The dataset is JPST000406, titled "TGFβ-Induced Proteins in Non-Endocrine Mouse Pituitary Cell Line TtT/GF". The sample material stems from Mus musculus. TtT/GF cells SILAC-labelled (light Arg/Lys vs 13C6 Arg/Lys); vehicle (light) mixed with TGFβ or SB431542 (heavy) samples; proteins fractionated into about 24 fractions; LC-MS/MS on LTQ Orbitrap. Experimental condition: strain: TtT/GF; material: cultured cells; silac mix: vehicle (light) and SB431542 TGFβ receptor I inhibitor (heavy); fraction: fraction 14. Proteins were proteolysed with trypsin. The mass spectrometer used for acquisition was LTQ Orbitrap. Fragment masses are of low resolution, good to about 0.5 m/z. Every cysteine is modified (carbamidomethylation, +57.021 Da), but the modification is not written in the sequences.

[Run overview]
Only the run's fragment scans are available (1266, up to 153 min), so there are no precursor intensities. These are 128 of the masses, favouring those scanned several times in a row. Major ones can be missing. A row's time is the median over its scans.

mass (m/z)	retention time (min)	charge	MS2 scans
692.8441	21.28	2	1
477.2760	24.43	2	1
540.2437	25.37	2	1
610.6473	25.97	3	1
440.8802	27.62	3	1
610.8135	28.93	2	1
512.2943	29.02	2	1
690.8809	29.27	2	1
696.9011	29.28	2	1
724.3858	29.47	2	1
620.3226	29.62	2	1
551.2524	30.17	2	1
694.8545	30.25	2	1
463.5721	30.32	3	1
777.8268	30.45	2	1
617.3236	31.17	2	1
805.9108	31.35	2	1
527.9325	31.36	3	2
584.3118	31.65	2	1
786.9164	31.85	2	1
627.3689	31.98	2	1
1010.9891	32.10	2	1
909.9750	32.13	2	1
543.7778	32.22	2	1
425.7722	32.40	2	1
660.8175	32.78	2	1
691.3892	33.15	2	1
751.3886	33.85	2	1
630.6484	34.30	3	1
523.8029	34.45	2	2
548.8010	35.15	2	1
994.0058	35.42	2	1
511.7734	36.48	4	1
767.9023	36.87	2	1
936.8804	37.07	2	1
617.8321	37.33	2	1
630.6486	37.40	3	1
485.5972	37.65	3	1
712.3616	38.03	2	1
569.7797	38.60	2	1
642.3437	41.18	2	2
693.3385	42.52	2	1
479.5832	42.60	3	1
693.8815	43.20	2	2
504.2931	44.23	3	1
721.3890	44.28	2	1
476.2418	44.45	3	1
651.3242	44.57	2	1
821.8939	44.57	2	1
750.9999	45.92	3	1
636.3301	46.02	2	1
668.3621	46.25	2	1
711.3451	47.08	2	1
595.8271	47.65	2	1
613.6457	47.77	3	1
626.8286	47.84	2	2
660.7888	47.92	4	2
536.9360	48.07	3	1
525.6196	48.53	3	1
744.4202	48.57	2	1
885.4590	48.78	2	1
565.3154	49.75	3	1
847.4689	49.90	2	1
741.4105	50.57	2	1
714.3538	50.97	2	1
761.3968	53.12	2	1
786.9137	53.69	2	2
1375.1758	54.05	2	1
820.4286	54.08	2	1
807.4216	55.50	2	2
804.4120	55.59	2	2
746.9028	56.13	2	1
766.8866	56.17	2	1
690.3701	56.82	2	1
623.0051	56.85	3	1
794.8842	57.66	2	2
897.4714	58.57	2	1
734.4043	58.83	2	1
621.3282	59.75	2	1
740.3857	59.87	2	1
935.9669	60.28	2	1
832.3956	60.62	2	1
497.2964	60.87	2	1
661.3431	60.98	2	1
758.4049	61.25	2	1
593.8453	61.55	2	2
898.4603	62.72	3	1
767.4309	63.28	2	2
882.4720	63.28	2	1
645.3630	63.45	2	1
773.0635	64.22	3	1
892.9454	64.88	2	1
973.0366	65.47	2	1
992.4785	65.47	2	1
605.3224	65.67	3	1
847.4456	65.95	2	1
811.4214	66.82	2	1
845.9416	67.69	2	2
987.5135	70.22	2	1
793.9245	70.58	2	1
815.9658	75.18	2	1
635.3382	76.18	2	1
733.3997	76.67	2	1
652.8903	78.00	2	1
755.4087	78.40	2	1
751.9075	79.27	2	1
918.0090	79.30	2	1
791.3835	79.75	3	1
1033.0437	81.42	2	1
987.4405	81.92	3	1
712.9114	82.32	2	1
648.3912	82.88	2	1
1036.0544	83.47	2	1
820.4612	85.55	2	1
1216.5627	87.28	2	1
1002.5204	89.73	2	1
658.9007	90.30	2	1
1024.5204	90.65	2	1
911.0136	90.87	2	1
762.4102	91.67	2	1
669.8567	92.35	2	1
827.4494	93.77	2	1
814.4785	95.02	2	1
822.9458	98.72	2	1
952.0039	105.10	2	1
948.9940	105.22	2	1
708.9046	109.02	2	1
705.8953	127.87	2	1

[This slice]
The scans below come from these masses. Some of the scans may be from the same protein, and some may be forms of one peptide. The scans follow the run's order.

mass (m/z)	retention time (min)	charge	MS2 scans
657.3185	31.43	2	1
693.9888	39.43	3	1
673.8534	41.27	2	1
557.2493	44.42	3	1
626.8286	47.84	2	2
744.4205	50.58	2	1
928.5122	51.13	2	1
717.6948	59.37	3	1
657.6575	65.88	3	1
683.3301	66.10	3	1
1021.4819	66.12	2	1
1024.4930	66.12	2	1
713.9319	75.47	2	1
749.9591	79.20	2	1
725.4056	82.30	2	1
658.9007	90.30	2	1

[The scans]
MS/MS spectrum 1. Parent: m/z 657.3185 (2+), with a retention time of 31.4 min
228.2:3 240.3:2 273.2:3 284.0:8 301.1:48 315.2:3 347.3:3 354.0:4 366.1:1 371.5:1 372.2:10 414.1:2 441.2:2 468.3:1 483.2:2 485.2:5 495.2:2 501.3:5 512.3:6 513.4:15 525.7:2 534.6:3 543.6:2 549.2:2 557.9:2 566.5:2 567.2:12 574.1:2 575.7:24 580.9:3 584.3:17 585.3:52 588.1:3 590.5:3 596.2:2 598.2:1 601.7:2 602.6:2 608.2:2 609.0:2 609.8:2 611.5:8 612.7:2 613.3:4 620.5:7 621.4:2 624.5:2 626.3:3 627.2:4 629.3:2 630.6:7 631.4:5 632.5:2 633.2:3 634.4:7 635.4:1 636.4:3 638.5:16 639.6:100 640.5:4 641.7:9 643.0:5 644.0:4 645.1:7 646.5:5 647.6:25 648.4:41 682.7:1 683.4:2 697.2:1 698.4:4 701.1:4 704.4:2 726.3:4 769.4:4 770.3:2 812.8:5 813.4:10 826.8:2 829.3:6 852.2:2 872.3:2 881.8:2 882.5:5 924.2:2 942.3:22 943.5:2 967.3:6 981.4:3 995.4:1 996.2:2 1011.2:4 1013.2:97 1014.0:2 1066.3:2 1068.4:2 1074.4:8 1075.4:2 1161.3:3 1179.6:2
Suggested sequence: YHAESLQNMSK[+6.0201] [firm, 99%]
Source protein: Protein HEXIM1 (Hexim1, Q8R409)
Fragment matches: 273.2 -> a2; 301.1 -> b2; 372.2 -> b3; 483.2 -> b4-H2O; 485.2 -> y4; 501.3 -> b4; 567.2 -> y10-H2O++ or y10-NH3++; 575.7 -> y10++; 588.1 -> b5; 613.3 -> y5; 648.4 -> parent-H2O++; 701.1 -> b6; 726.3 -> y6; 813.4 -> y7; 829.3 -> b7; 942.3 -> y8; 1013.2 -> y9; 1074.4 -> b9; 1075.4 -> b9 M+1; 1161.3 -> b10

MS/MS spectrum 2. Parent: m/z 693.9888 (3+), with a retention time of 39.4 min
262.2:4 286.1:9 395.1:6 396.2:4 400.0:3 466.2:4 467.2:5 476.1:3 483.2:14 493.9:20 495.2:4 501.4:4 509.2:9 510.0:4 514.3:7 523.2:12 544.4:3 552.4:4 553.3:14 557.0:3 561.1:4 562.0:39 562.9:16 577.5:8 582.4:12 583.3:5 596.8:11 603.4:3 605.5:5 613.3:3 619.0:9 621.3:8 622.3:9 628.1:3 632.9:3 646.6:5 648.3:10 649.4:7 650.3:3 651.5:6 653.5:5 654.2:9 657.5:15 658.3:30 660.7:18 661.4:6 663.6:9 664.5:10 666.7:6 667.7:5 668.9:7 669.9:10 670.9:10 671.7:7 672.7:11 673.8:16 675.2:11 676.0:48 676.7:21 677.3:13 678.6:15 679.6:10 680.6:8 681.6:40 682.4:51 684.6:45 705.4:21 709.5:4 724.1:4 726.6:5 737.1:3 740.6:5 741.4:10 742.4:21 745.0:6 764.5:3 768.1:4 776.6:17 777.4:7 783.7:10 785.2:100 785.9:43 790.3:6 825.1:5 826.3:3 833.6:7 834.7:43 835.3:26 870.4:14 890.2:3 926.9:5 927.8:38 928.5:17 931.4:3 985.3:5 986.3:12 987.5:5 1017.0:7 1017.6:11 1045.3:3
Suggested sequence: QPGEVCGPTHFQCVSTNR[+6.0201] [firm, 99%]
Source protein: Basement membrane-specific heparan sulfate proteoglycan core protein (Hspg2, Q05793)
Fragment matches: 483.2 -> y4; 509.2 -> y8++; 582.4 -> y5; 583.3 -> y5 M+1; 596.8 -> b11-H2O++; 654.2 -> b6-NH3; 669.9 -> b12++; 676.7 -> y11++; 705.4 -> y12++; 742.4 -> y6; 785.2 -> y13++; 834.7 -> y14++; 870.4 -> y7; 927.8 -> y16++; 1017.6 -> y8

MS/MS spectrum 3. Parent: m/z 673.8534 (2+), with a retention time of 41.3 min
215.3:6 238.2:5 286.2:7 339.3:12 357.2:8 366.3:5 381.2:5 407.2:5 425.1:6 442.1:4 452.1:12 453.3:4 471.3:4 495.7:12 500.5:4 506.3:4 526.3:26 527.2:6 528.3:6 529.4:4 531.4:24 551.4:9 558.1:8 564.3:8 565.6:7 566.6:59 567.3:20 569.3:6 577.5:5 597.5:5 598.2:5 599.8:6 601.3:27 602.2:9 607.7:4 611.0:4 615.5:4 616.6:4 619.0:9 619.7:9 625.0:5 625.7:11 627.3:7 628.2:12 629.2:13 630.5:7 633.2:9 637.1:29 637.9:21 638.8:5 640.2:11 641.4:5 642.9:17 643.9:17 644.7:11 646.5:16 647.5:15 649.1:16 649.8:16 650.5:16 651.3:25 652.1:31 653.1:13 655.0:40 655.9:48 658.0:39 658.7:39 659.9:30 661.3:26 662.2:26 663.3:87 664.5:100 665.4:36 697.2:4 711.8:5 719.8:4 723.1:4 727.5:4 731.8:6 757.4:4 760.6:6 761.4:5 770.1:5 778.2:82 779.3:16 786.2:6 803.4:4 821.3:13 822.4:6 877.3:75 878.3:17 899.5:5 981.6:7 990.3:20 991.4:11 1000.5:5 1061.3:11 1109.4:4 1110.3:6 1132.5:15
Suggested sequence: TLAALVDHCQGR[+6.0201] [firm, 99%]
Source protein: Gamma-tubulin complex component 3 (Tubgcp3, P58854)
Fragment matches: 238.2 -> y2; 286.2 -> b3; 339.3 -> b4-H2O; 357.2 -> b4; 366.3 -> y3; 442.1 -> a5; 452.1 -> b5-H2O; 453.3 -> b5-H2O M+1; 495.7 -> y8++; 526.3 -> y4; 527.2 -> y4 M+1; 531.4 -> y9++; 551.4 -> b6-H2O; 566.6 -> y10++; 569.3 -> b6; 663.3 -> y5; 664.5 -> parent-H2O++; 778.2 -> y6; 779.3 -> y6 M+1; 803.4 -> b8-H2O; 821.3 -> b8; 822.4 -> b8 M+1; 877.3 -> y7; 878.3 -> y7 M+1; 990.3 -> y8; 991.4 -> y8 M+1; 1061.3 -> y9; 1109.4 -> b10; 1132.5 -> y10

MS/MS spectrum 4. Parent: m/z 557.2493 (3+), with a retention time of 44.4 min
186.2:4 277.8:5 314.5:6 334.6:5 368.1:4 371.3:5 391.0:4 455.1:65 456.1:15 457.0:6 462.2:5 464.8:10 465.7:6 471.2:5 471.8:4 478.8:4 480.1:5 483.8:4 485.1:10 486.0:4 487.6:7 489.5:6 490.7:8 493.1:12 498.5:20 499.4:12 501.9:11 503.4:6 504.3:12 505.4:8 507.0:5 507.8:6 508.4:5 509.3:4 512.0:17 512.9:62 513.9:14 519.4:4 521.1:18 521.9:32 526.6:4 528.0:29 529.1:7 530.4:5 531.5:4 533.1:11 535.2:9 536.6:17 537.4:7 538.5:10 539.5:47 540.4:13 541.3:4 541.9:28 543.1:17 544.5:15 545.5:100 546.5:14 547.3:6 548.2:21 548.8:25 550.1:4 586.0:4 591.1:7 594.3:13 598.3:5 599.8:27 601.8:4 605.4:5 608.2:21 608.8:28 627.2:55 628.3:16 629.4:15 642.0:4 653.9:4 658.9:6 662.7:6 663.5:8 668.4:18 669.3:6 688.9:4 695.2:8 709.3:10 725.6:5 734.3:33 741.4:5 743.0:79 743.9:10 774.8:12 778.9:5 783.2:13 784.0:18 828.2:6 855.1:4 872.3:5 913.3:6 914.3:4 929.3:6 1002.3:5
Suggested sequence: NACDHLSGFNVCNR[+6.0201] [firm, 99%]
Source protein: Splicing factor 3B subunit 6 (Sf3b6, P59708)
Fragment matches: 186.2 -> b2; 455.1 -> y3; 456.1 -> y3 M+1; 501.9 -> b9++; 598.3 -> b5; 605.4 -> y10++; 608.2 -> b11++; 668.4 -> y5; 669.3 -> y5 M+1; 743.0 -> y12++; 872.3 -> y7; 1002.3 -> b9

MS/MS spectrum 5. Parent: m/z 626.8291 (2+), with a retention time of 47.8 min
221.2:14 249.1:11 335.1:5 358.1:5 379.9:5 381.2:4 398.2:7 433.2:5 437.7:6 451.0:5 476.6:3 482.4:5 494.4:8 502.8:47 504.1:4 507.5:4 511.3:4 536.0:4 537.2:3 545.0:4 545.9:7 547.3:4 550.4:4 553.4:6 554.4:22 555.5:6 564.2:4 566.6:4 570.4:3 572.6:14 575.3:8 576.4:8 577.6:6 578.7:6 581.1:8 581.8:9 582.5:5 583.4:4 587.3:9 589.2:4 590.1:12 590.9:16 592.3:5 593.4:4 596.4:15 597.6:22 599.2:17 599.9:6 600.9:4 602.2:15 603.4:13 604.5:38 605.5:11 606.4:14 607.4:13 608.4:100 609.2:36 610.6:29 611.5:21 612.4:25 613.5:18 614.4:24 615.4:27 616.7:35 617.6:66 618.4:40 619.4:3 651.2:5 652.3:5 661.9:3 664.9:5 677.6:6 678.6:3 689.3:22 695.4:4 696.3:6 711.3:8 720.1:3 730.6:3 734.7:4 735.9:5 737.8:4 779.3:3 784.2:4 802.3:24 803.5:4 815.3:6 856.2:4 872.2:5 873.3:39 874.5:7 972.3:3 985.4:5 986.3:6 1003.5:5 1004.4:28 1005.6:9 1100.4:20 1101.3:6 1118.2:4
Suggested sequence: TFMALNHGLDK[+6.0201] [firm, 99%]
Source protein: Stromal interaction molecule 1 (Stim1, P70302)
Fragment matches: 249.1 -> b2; 379.9 -> b3; 381.2 -> y3; 451.0 -> b4; 502.8 -> y9++; 564.2 -> b5; 575.3 -> y5; 617.6 -> parent-H2O++; 689.3 -> y6; 784.2 -> y7-H2O; 802.3 -> y7; 803.5 -> y7 M+1; 815.3 -> b7; 872.2 -> b8; 873.3 -> y8; 874.5 -> y8 M+1; 985.4 -> b9; 986.3 -> y9-H2O; 1004.4 -> y9; 1005.6 -> y9 M+1; 1100.4 -> b10; 1101.3 -> b10 M+1

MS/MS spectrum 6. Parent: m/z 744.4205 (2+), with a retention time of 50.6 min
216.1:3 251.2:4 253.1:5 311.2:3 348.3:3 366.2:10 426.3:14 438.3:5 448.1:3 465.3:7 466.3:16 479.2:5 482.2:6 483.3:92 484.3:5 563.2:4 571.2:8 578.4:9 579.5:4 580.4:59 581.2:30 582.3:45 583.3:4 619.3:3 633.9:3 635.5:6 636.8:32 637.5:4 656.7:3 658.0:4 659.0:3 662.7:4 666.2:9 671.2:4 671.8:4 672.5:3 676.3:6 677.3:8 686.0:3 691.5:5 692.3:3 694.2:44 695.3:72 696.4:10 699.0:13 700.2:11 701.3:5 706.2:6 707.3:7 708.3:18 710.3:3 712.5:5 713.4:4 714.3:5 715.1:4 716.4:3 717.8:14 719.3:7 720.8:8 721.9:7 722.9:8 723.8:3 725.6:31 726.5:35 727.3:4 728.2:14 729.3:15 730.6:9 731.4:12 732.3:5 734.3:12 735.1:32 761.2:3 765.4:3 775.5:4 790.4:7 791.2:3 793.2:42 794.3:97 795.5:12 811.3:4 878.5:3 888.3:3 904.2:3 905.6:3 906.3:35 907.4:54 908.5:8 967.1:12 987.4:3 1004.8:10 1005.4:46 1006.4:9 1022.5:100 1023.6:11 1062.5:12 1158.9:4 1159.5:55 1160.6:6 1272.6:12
Suggested sequence: SQIHDIVLVGGSTR[+6.0201] [firm, 99%]
Source protein: Heat shock cognate 71 kDa protein (Hspa8, P63017)
Fragment matches: 426.3 -> y4; 448.1 -> b4-H2O; 483.3 -> y5; 484.3 -> y5 M+1; 563.2 -> b5-H2O; 571.2 -> y11-H2O++; 580.4 -> y11++; 582.3 -> y6; 583.3 -> y6 M+1; 636.8 -> y12++; 666.2 -> a6; 676.3 -> b6-H2O; 694.2 -> b6; 695.3 -> y7; 696.4 -> y7 M+1; 735.1 -> parent-H2O++; 793.2 -> b7; 794.3 -> y8; 795.5 -> y8 M+1; 888.3 -> b8-H2O; 906.3 -> b8; 907.4 -> y9; 908.5 -> y9 M+1; 987.4 -> b9-H2O; 1005.4 -> b9; 1006.4 -> b9 M+1; 1022.5 -> y10; 1023.6 -> y10 M+1; 1062.5 -> b10; 1159.5 -> y11; 1160.6 -> y11 M+1; 1272.6 -> y12

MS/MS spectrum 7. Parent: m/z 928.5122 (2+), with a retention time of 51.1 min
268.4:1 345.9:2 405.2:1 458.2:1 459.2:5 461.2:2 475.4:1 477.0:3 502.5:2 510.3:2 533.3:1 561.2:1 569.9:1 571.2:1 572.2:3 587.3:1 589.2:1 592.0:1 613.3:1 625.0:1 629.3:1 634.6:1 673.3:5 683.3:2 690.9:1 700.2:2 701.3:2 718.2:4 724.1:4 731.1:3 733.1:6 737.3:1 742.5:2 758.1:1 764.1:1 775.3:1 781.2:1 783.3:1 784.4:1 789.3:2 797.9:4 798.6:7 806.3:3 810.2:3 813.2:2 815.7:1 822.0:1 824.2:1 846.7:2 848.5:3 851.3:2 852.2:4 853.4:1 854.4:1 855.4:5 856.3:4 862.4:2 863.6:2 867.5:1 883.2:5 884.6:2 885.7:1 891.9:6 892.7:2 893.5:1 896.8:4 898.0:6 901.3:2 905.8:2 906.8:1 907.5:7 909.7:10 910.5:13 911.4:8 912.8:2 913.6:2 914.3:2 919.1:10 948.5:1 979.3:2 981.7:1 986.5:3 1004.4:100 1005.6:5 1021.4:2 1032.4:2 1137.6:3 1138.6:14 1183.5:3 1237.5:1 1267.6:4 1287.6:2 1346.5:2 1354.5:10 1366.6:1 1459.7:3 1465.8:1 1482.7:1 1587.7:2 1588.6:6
Suggested sequence: FIIQSEK[+6.0201]PPHYLESR[+6.0201] [firm, 99%]
Source protein: Insulin-degrading enzyme (Ide, Q9JHR7)
Fragment matches: 572.2 -> b5-NH3; 673.3 -> y5; 700.2 -> b6-H2O; 718.2 -> b6; 798.6 -> y13++; 810.2 -> y6; 852.2 -> b7; 853.4 -> b7 M+1; 907.5 -> y7; 919.1 -> parent-H2O++; 986.5 -> y8-H2O; 1004.4 -> y8; 1005.6 -> y8 M+1; 1138.6 -> y9; 1183.5 -> b10; 1267.6 -> y10; 1346.5 -> b11; 1354.5 -> y11; 1459.7 -> b12; 1588.6 -> b13

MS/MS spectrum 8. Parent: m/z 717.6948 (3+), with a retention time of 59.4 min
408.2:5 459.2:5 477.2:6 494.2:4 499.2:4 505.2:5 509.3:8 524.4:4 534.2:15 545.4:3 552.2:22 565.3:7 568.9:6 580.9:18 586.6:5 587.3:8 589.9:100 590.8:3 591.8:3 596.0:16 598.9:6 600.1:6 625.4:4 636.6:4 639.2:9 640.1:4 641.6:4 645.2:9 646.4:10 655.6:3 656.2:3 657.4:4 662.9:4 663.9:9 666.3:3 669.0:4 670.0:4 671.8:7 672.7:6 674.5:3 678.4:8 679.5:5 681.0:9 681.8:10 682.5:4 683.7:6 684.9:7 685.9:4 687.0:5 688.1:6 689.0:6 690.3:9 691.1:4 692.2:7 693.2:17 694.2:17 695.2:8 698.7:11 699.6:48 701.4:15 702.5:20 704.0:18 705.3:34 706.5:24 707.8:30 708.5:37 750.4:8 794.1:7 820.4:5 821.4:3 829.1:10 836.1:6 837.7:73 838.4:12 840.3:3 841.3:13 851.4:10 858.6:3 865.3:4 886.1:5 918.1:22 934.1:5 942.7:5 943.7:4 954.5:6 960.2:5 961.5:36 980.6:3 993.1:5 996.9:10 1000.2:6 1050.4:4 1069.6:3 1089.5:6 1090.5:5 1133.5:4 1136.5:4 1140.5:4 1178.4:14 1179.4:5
Suggested sequence: TGASCPSGGHVADIYLANINK[+6.0201] [firm, 99%]
Source protein: SLIT-ROBO Rho GTPase-activating protein 2 (Srgap2, Q91Z67)
Fragment matches: 477.2 -> b5; 494.2 -> y4; 565.3 -> y5; 678.4 -> y6; 679.5 -> y6 M+1; 690.3 -> a8; 708.5 -> y13-H2O++; 829.1 -> y16-H2O++ or b17++; 837.7 -> y16++; 841.3 -> y7; 918.1 -> y17++; 954.5 -> y8; 961.5 -> y18++; 996.9 -> y19++; 1069.6 -> y9; 1140.5 -> y10

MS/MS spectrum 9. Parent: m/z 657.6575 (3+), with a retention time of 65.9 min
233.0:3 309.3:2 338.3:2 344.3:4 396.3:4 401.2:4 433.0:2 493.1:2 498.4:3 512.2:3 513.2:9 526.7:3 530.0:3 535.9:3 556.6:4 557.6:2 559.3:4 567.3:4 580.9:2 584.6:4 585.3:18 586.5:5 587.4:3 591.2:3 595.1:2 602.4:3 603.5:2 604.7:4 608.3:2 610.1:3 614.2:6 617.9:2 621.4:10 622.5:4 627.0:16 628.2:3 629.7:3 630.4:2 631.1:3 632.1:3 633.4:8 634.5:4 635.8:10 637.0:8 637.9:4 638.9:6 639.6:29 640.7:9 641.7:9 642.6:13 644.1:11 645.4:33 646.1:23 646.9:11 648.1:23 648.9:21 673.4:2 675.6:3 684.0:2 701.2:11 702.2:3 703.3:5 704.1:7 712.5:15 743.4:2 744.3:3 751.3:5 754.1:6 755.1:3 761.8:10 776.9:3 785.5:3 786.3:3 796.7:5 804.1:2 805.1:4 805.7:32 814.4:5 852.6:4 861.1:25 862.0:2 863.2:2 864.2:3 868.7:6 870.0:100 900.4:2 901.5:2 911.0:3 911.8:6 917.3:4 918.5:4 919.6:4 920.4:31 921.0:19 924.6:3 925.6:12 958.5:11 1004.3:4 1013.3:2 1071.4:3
Suggested sequence: MTESVQSHIGSLNWGYR[+6.0201] [firm, 99%]
Source protein: Thioredoxin reductase 1, cytoplasmic (Txnrd1, Q9JMH6)
Fragment matches: 233.0 -> b2; 401.2 -> y3; 627.0 -> b12-H2O++; 635.8 -> b12++; 701.2 -> y5; 702.2 -> y5 M+1; 712.5 -> y12++; 761.8 -> y13++; 805.7 -> y14++; 861.1 -> y15-H2O++; 870.0 -> y15++; 900.4 -> b8; 901.5 -> y7; 920.4 -> y16++; 958.5 -> y8

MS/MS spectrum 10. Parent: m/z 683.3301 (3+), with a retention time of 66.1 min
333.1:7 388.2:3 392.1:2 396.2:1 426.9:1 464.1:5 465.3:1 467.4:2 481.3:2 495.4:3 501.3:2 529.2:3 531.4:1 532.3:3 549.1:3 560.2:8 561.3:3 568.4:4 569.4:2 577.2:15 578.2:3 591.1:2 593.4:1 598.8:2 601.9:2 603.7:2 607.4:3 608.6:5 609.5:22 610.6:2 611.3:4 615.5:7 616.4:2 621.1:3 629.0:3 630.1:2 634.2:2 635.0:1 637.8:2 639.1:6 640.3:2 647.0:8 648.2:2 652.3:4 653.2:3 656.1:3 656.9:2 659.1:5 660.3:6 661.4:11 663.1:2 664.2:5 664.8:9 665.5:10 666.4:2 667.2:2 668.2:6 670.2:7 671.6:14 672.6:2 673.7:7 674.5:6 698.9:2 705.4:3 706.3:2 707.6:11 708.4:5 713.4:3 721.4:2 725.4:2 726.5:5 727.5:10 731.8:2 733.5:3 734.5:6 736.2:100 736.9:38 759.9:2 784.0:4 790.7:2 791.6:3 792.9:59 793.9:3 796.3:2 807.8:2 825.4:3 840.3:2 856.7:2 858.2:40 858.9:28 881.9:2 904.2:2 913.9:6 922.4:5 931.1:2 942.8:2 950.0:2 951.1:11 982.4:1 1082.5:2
Suggested sequence: FGQMLGSNMTEFHSQISK[+6.0201] [firm, 99%]
Source protein: Cytoplasmic dynein 1 heavy chain 1 (Dync1h1, Q9JHU4)
Fragment matches: 333.1 -> b3; 464.1 -> b4; 560.2 -> b5-NH3; 561.3 -> b5-NH3 M+1; 568.4 -> y5; 569.4 -> y5 M+1; 577.2 -> b5; 578.2 -> b5 M+1; 607.4 -> y10++; 609.5 -> y16-H2O+++; 634.2 -> b6; 664.8 -> y11++; 705.4 -> y6; 706.3 -> y6 M+1; 707.6 -> y12++; 721.4 -> b7; 727.5 -> y13-H2O++; 736.2 -> y13++; 792.9 -> y14++; 858.2 -> y15++; 951.1 -> y17++

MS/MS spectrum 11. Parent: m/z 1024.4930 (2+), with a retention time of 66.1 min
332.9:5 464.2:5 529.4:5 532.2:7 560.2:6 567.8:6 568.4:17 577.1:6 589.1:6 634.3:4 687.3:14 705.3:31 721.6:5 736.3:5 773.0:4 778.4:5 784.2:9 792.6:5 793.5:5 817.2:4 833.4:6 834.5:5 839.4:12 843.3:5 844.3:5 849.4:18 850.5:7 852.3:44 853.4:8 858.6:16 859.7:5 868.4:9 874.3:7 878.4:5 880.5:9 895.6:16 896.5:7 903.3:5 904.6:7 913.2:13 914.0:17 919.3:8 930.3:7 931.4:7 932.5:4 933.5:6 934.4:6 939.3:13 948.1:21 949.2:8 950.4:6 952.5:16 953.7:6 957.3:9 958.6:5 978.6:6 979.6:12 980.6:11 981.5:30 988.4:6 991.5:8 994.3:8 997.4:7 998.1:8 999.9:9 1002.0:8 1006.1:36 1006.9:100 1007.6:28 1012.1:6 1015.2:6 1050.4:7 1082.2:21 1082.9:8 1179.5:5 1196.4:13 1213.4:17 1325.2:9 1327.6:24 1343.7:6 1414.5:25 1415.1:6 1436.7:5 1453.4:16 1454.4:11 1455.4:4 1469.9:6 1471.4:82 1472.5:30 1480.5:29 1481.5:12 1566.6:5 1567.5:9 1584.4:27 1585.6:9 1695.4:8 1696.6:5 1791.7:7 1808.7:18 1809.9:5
The same neutral mass as scan 10, at another charge and at about the same time. The peaks in common include that scan's b3, b5, b6, y5, y6, y13++ and y15++.
Suggested sequence: FGQMLGSNMTEFHSQISK[+6.0201] [firm, 99%]
Source protein: Cytoplasmic dynein 1 heavy chain 1 (Dync1h1, Q9JHU4)
Fragment matches: 332.9 -> b3; 560.2 -> b5-NH3; 568.4 -> y5; 577.1 -> b5; 634.3 -> b6; 687.3 -> y6-H2O; 705.3 -> y6; 736.3 -> y13++; 817.2 -> b8-H2O; 849.4 -> y15-H2O++; 852.3 -> y7; 853.4 -> y7 M+1; 858.6 -> y15++; 981.5 -> y8; 1050.4 -> b10-NH3; 1082.2 -> y9; 1179.5 -> b11-NH3; 1196.4 -> b11; 1213.4 -> y10; 1327.6 -> y11; 1414.5 -> y12; 1471.4 -> y13; 1472.5 -> y13 M+1; 1480.5 -> b13; 1481.5 -> b13 M+1; 1566.6 -> y14-H2O; 1567.5 -> b14; 1584.4 -> y14; 1695.4 -> b15; 1696.6 -> b15 M+1; 1791.7 -> b16-NH3; 1808.7 -> b16

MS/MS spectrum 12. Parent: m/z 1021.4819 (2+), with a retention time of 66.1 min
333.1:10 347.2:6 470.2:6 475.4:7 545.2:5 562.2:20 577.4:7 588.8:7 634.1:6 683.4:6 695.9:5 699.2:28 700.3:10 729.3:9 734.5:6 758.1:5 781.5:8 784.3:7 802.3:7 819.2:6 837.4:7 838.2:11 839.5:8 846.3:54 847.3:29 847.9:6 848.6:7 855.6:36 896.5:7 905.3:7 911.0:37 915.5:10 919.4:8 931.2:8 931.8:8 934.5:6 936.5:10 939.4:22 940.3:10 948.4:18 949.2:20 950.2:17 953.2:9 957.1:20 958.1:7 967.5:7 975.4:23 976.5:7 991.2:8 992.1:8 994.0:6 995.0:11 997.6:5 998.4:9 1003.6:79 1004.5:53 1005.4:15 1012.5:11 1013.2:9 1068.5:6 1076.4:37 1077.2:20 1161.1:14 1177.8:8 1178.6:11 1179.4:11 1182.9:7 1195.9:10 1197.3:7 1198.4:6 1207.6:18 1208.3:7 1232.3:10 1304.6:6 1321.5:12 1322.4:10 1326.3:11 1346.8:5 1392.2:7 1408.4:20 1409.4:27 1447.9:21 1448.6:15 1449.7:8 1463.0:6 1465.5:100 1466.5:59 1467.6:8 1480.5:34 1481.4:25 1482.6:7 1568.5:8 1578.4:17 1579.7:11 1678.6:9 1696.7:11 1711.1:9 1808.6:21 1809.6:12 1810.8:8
Relative to scan 10, the neutral mass is about 6.02 Da lighter. Recurring here: scan 10's b3 and b6. Shifted by that mass, divided by the ion's charge: that scan's y5 to 562.2, y6 to 699.2, y15++ to 855.6.
Suggested sequence: FGQMLGSNMTEFHSQISK [firm, 99%]
Source protein: Cytoplasmic dynein 1 heavy chain 1 (Dync1h1, Q9JHU4)
Fragment matches: 333.1 -> b3; 347.2 -> y3; 545.2 -> y5-NH3; 562.2 -> y5; 634.1 -> b6; 699.2 -> y6; 700.3 -> y6 M+1; 846.3 -> y7; 847.3 -> y7 M+1; 855.6 -> y15++; 919.4 -> y16++; 949.2 -> b9-NH3; 975.4 -> y8; 976.5 -> y8 M+1; 1012.5 -> parent-H2O++; 1076.4 -> y9; 1077.2 -> y9 M+1; 1179.4 -> b11-NH3; 1207.6 -> y10; 1304.6 -> y11-NH3; 1321.5 -> y11; 1322.4 -> y11 M+1; 1465.5 -> y13; 1466.5 -> y13 M+1; 1480.5 -> b13; 1481.4 -> b13 M+1; 1678.6 -> b15-NH3; 1808.6 -> b16; 1809.6 -> b16 M+1

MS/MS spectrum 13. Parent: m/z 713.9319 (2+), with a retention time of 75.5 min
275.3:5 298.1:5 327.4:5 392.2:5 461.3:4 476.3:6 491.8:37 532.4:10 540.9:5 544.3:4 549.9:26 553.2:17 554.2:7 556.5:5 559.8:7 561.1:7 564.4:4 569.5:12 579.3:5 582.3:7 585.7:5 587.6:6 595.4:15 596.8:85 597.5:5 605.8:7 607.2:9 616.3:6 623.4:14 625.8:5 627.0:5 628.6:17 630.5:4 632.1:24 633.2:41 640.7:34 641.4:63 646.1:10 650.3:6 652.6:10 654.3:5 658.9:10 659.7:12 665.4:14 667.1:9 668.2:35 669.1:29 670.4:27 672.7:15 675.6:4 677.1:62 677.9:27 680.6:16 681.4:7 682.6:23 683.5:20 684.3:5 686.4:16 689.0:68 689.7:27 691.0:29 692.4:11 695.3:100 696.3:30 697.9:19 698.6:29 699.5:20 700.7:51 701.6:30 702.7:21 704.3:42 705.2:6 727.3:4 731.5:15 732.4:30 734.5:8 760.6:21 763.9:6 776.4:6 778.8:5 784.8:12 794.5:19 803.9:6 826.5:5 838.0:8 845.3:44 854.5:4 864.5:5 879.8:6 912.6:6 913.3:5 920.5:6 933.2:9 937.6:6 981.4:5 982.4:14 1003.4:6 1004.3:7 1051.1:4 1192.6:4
Suggested sequence: YAPLHLVPLIER[+6.0201] [firm, 99%]
Source protein: Cytoplasmic FMR1-interacting protein 1 (Cyfip1, Q7TMB8) (or a close relative)
Fragment matches: 491.8 -> y8++; 582.3 -> b5; 596.8 -> y10++; 616.3 -> y5-NH3; 633.2 -> y5; 695.3 -> b6; 696.3 -> b6 M+1; 732.4 -> y6; 776.4 -> b7-H2O; 794.5 -> b7; 845.3 -> y7; 982.4 -> y8; 1192.6 -> y10

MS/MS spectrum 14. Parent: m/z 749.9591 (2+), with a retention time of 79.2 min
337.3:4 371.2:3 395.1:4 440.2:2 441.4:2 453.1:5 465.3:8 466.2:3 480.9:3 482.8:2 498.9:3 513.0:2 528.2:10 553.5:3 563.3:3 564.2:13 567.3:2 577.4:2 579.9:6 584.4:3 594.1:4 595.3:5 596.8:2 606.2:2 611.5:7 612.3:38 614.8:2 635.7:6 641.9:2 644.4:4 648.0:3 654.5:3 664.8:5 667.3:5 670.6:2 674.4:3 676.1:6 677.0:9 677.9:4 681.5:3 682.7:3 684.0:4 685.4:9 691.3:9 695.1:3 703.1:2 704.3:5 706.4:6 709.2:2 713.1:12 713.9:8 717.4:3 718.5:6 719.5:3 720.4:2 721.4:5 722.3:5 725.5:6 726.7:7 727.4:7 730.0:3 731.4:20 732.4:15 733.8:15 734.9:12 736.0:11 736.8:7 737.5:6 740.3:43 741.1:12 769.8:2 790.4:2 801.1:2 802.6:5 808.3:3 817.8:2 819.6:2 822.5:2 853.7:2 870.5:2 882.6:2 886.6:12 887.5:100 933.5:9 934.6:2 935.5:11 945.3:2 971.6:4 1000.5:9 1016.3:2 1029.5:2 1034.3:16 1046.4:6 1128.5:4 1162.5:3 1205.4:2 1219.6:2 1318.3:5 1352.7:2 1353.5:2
Suggested sequence: AVAEQIPLLVQGVR[+6.0201] [firm, 99%]
Source protein: Talin-1 (Tln1, P26039)
Fragment matches: 371.2 -> b4; 465.3 -> y4; 466.2 -> y4 M+1; 564.2 -> y5; 595.3 -> b6-NH3; 612.3 -> b6; 664.8 -> y12++; 691.3 -> b7-H2O; 709.2 -> b7; 822.5 -> b8; 887.5 -> y8; 935.5 -> b9; 1000.5 -> y9; 1162.5 -> b11; 1219.6 -> b12

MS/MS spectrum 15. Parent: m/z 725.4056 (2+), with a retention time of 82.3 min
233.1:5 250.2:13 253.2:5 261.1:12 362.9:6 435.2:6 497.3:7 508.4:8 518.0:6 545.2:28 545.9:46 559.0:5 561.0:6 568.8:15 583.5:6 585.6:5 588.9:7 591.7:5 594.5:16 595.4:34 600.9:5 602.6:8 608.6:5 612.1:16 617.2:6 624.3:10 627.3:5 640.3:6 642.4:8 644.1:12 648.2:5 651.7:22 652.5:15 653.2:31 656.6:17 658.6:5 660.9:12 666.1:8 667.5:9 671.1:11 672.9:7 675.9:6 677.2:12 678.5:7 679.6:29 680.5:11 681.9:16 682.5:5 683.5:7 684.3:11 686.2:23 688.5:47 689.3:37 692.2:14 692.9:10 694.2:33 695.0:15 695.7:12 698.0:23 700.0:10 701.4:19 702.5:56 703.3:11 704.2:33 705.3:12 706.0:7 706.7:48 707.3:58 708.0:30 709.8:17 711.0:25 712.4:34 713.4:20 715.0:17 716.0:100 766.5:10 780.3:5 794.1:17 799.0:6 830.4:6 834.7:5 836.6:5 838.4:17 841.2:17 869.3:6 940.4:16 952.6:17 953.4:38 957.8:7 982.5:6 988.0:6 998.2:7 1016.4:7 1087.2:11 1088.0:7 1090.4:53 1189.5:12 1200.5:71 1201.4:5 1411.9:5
Suggested sequence: FLVHDAFWALPK[+6.0201] [firm, 99%]
Source protein: Basement membrane-specific heparan sulfate proteoglycan core protein (Hspg2, Q05793)
Fragment matches: 250.2 -> y2; 261.1 -> b2; 497.3 -> b4; 545.9 -> y9++; 595.4 -> y10++; 612.1 -> b5; 651.7 -> y11++; 716.0 -> parent-H2O++; 830.4 -> b7; 838.4 -> y7; 953.4 -> y8; 1016.4 -> b8; 1087.2 -> b9; 1090.4 -> y9; 1189.5 -> y10; 1200.5 -> b10; 1201.4 -> b10 M+1

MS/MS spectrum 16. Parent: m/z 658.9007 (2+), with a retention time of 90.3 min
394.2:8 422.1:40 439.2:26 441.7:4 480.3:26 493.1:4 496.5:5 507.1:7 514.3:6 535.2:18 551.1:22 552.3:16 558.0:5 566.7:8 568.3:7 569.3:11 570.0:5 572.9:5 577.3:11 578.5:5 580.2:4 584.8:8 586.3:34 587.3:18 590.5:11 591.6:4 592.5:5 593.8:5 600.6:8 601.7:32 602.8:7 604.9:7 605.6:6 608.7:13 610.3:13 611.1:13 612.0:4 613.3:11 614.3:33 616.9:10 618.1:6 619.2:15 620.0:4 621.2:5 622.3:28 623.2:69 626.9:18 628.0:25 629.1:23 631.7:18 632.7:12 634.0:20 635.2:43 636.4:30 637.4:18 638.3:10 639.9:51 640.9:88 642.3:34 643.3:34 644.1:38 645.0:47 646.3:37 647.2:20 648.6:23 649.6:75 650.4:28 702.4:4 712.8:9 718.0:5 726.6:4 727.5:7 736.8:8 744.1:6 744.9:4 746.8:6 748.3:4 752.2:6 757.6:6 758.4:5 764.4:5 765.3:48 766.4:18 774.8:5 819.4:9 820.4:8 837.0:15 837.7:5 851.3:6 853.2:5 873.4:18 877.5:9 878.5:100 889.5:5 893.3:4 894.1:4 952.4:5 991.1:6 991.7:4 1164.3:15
Suggested sequence: GGPNIITLADIVK[+6.0201] [firm, 99%]
Source protein: Casein kinase II subunit alpha (Csnk2a1, Q60737)
Fragment matches: 422.1 -> b5-NH3; 439.2 -> b5; 480.3 -> y4; 535.2 -> b6-NH3; 601.7 -> y11++; 649.6 -> parent-H2O++; 765.3 -> y7; 819.4 -> b9-H2O; 878.5 -> y8; 952.4 -> b10

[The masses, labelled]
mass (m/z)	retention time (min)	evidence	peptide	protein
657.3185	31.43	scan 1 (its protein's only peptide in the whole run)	YHAESLQNMSK[+6.0201]	Hexim1 (rests on one peptide)
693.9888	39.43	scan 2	QPGEVCGPTHFQCVSTNR[+6.0201]	Hspg2
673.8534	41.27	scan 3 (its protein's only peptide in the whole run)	TLAALVDHCQGR[+6.0201]	Tubgcp3 (rests on one peptide)
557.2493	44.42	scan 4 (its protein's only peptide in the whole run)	NACDHLSGFNVCNR[+6.0201]	Sf3b6 (rests on one peptide)
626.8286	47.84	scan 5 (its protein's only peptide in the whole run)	TFMALNHGLDK[+6.0201]	Stim1 (rests on one peptide)
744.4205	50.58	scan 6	SQIHDIVLVGGSTR[+6.0201]	Hspa8
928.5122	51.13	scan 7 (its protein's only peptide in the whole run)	FIIQSEK[+6.0201]PPHYLESR[+6.0201]	Ide (rests on one peptide)
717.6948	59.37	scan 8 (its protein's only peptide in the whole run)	TGASCPSGGHVADIYLANINK[+6.0201]	Srgap2 (rests on one peptide)
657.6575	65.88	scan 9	MTESVQSHIGSLNWGYR[+6.0201]	Txnrd1
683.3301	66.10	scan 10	FGQMLGSNMTEFHSQISK[+6.0201]	Dync1h1
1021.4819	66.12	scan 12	FGQMLGSNMTEFHSQISK	Dync1h1
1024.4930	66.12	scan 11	FGQMLGSNMTEFHSQISK[+6.0201]	Dync1h1
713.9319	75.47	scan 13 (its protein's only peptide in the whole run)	YAPLHLVPLIER[+6.0201]	Cyfip1 (or a close relative) (rests on one peptide)
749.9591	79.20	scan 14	AVAEQIPLLVQGVR[+6.0201]	Tln1
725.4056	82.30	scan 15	FLVHDAFWALPK[+6.0201]	Hspg2
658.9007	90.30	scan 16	GGPNIITLADIVK[+6.0201]	Csnk2a1

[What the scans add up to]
- Scans 2 and 15: 2 peptides of Basement membrane-specific heparan sulfate proteoglycan core protein (Hspg2, Q05793). These scans cover residues 363-380 and 589-600 of its 3707 residues.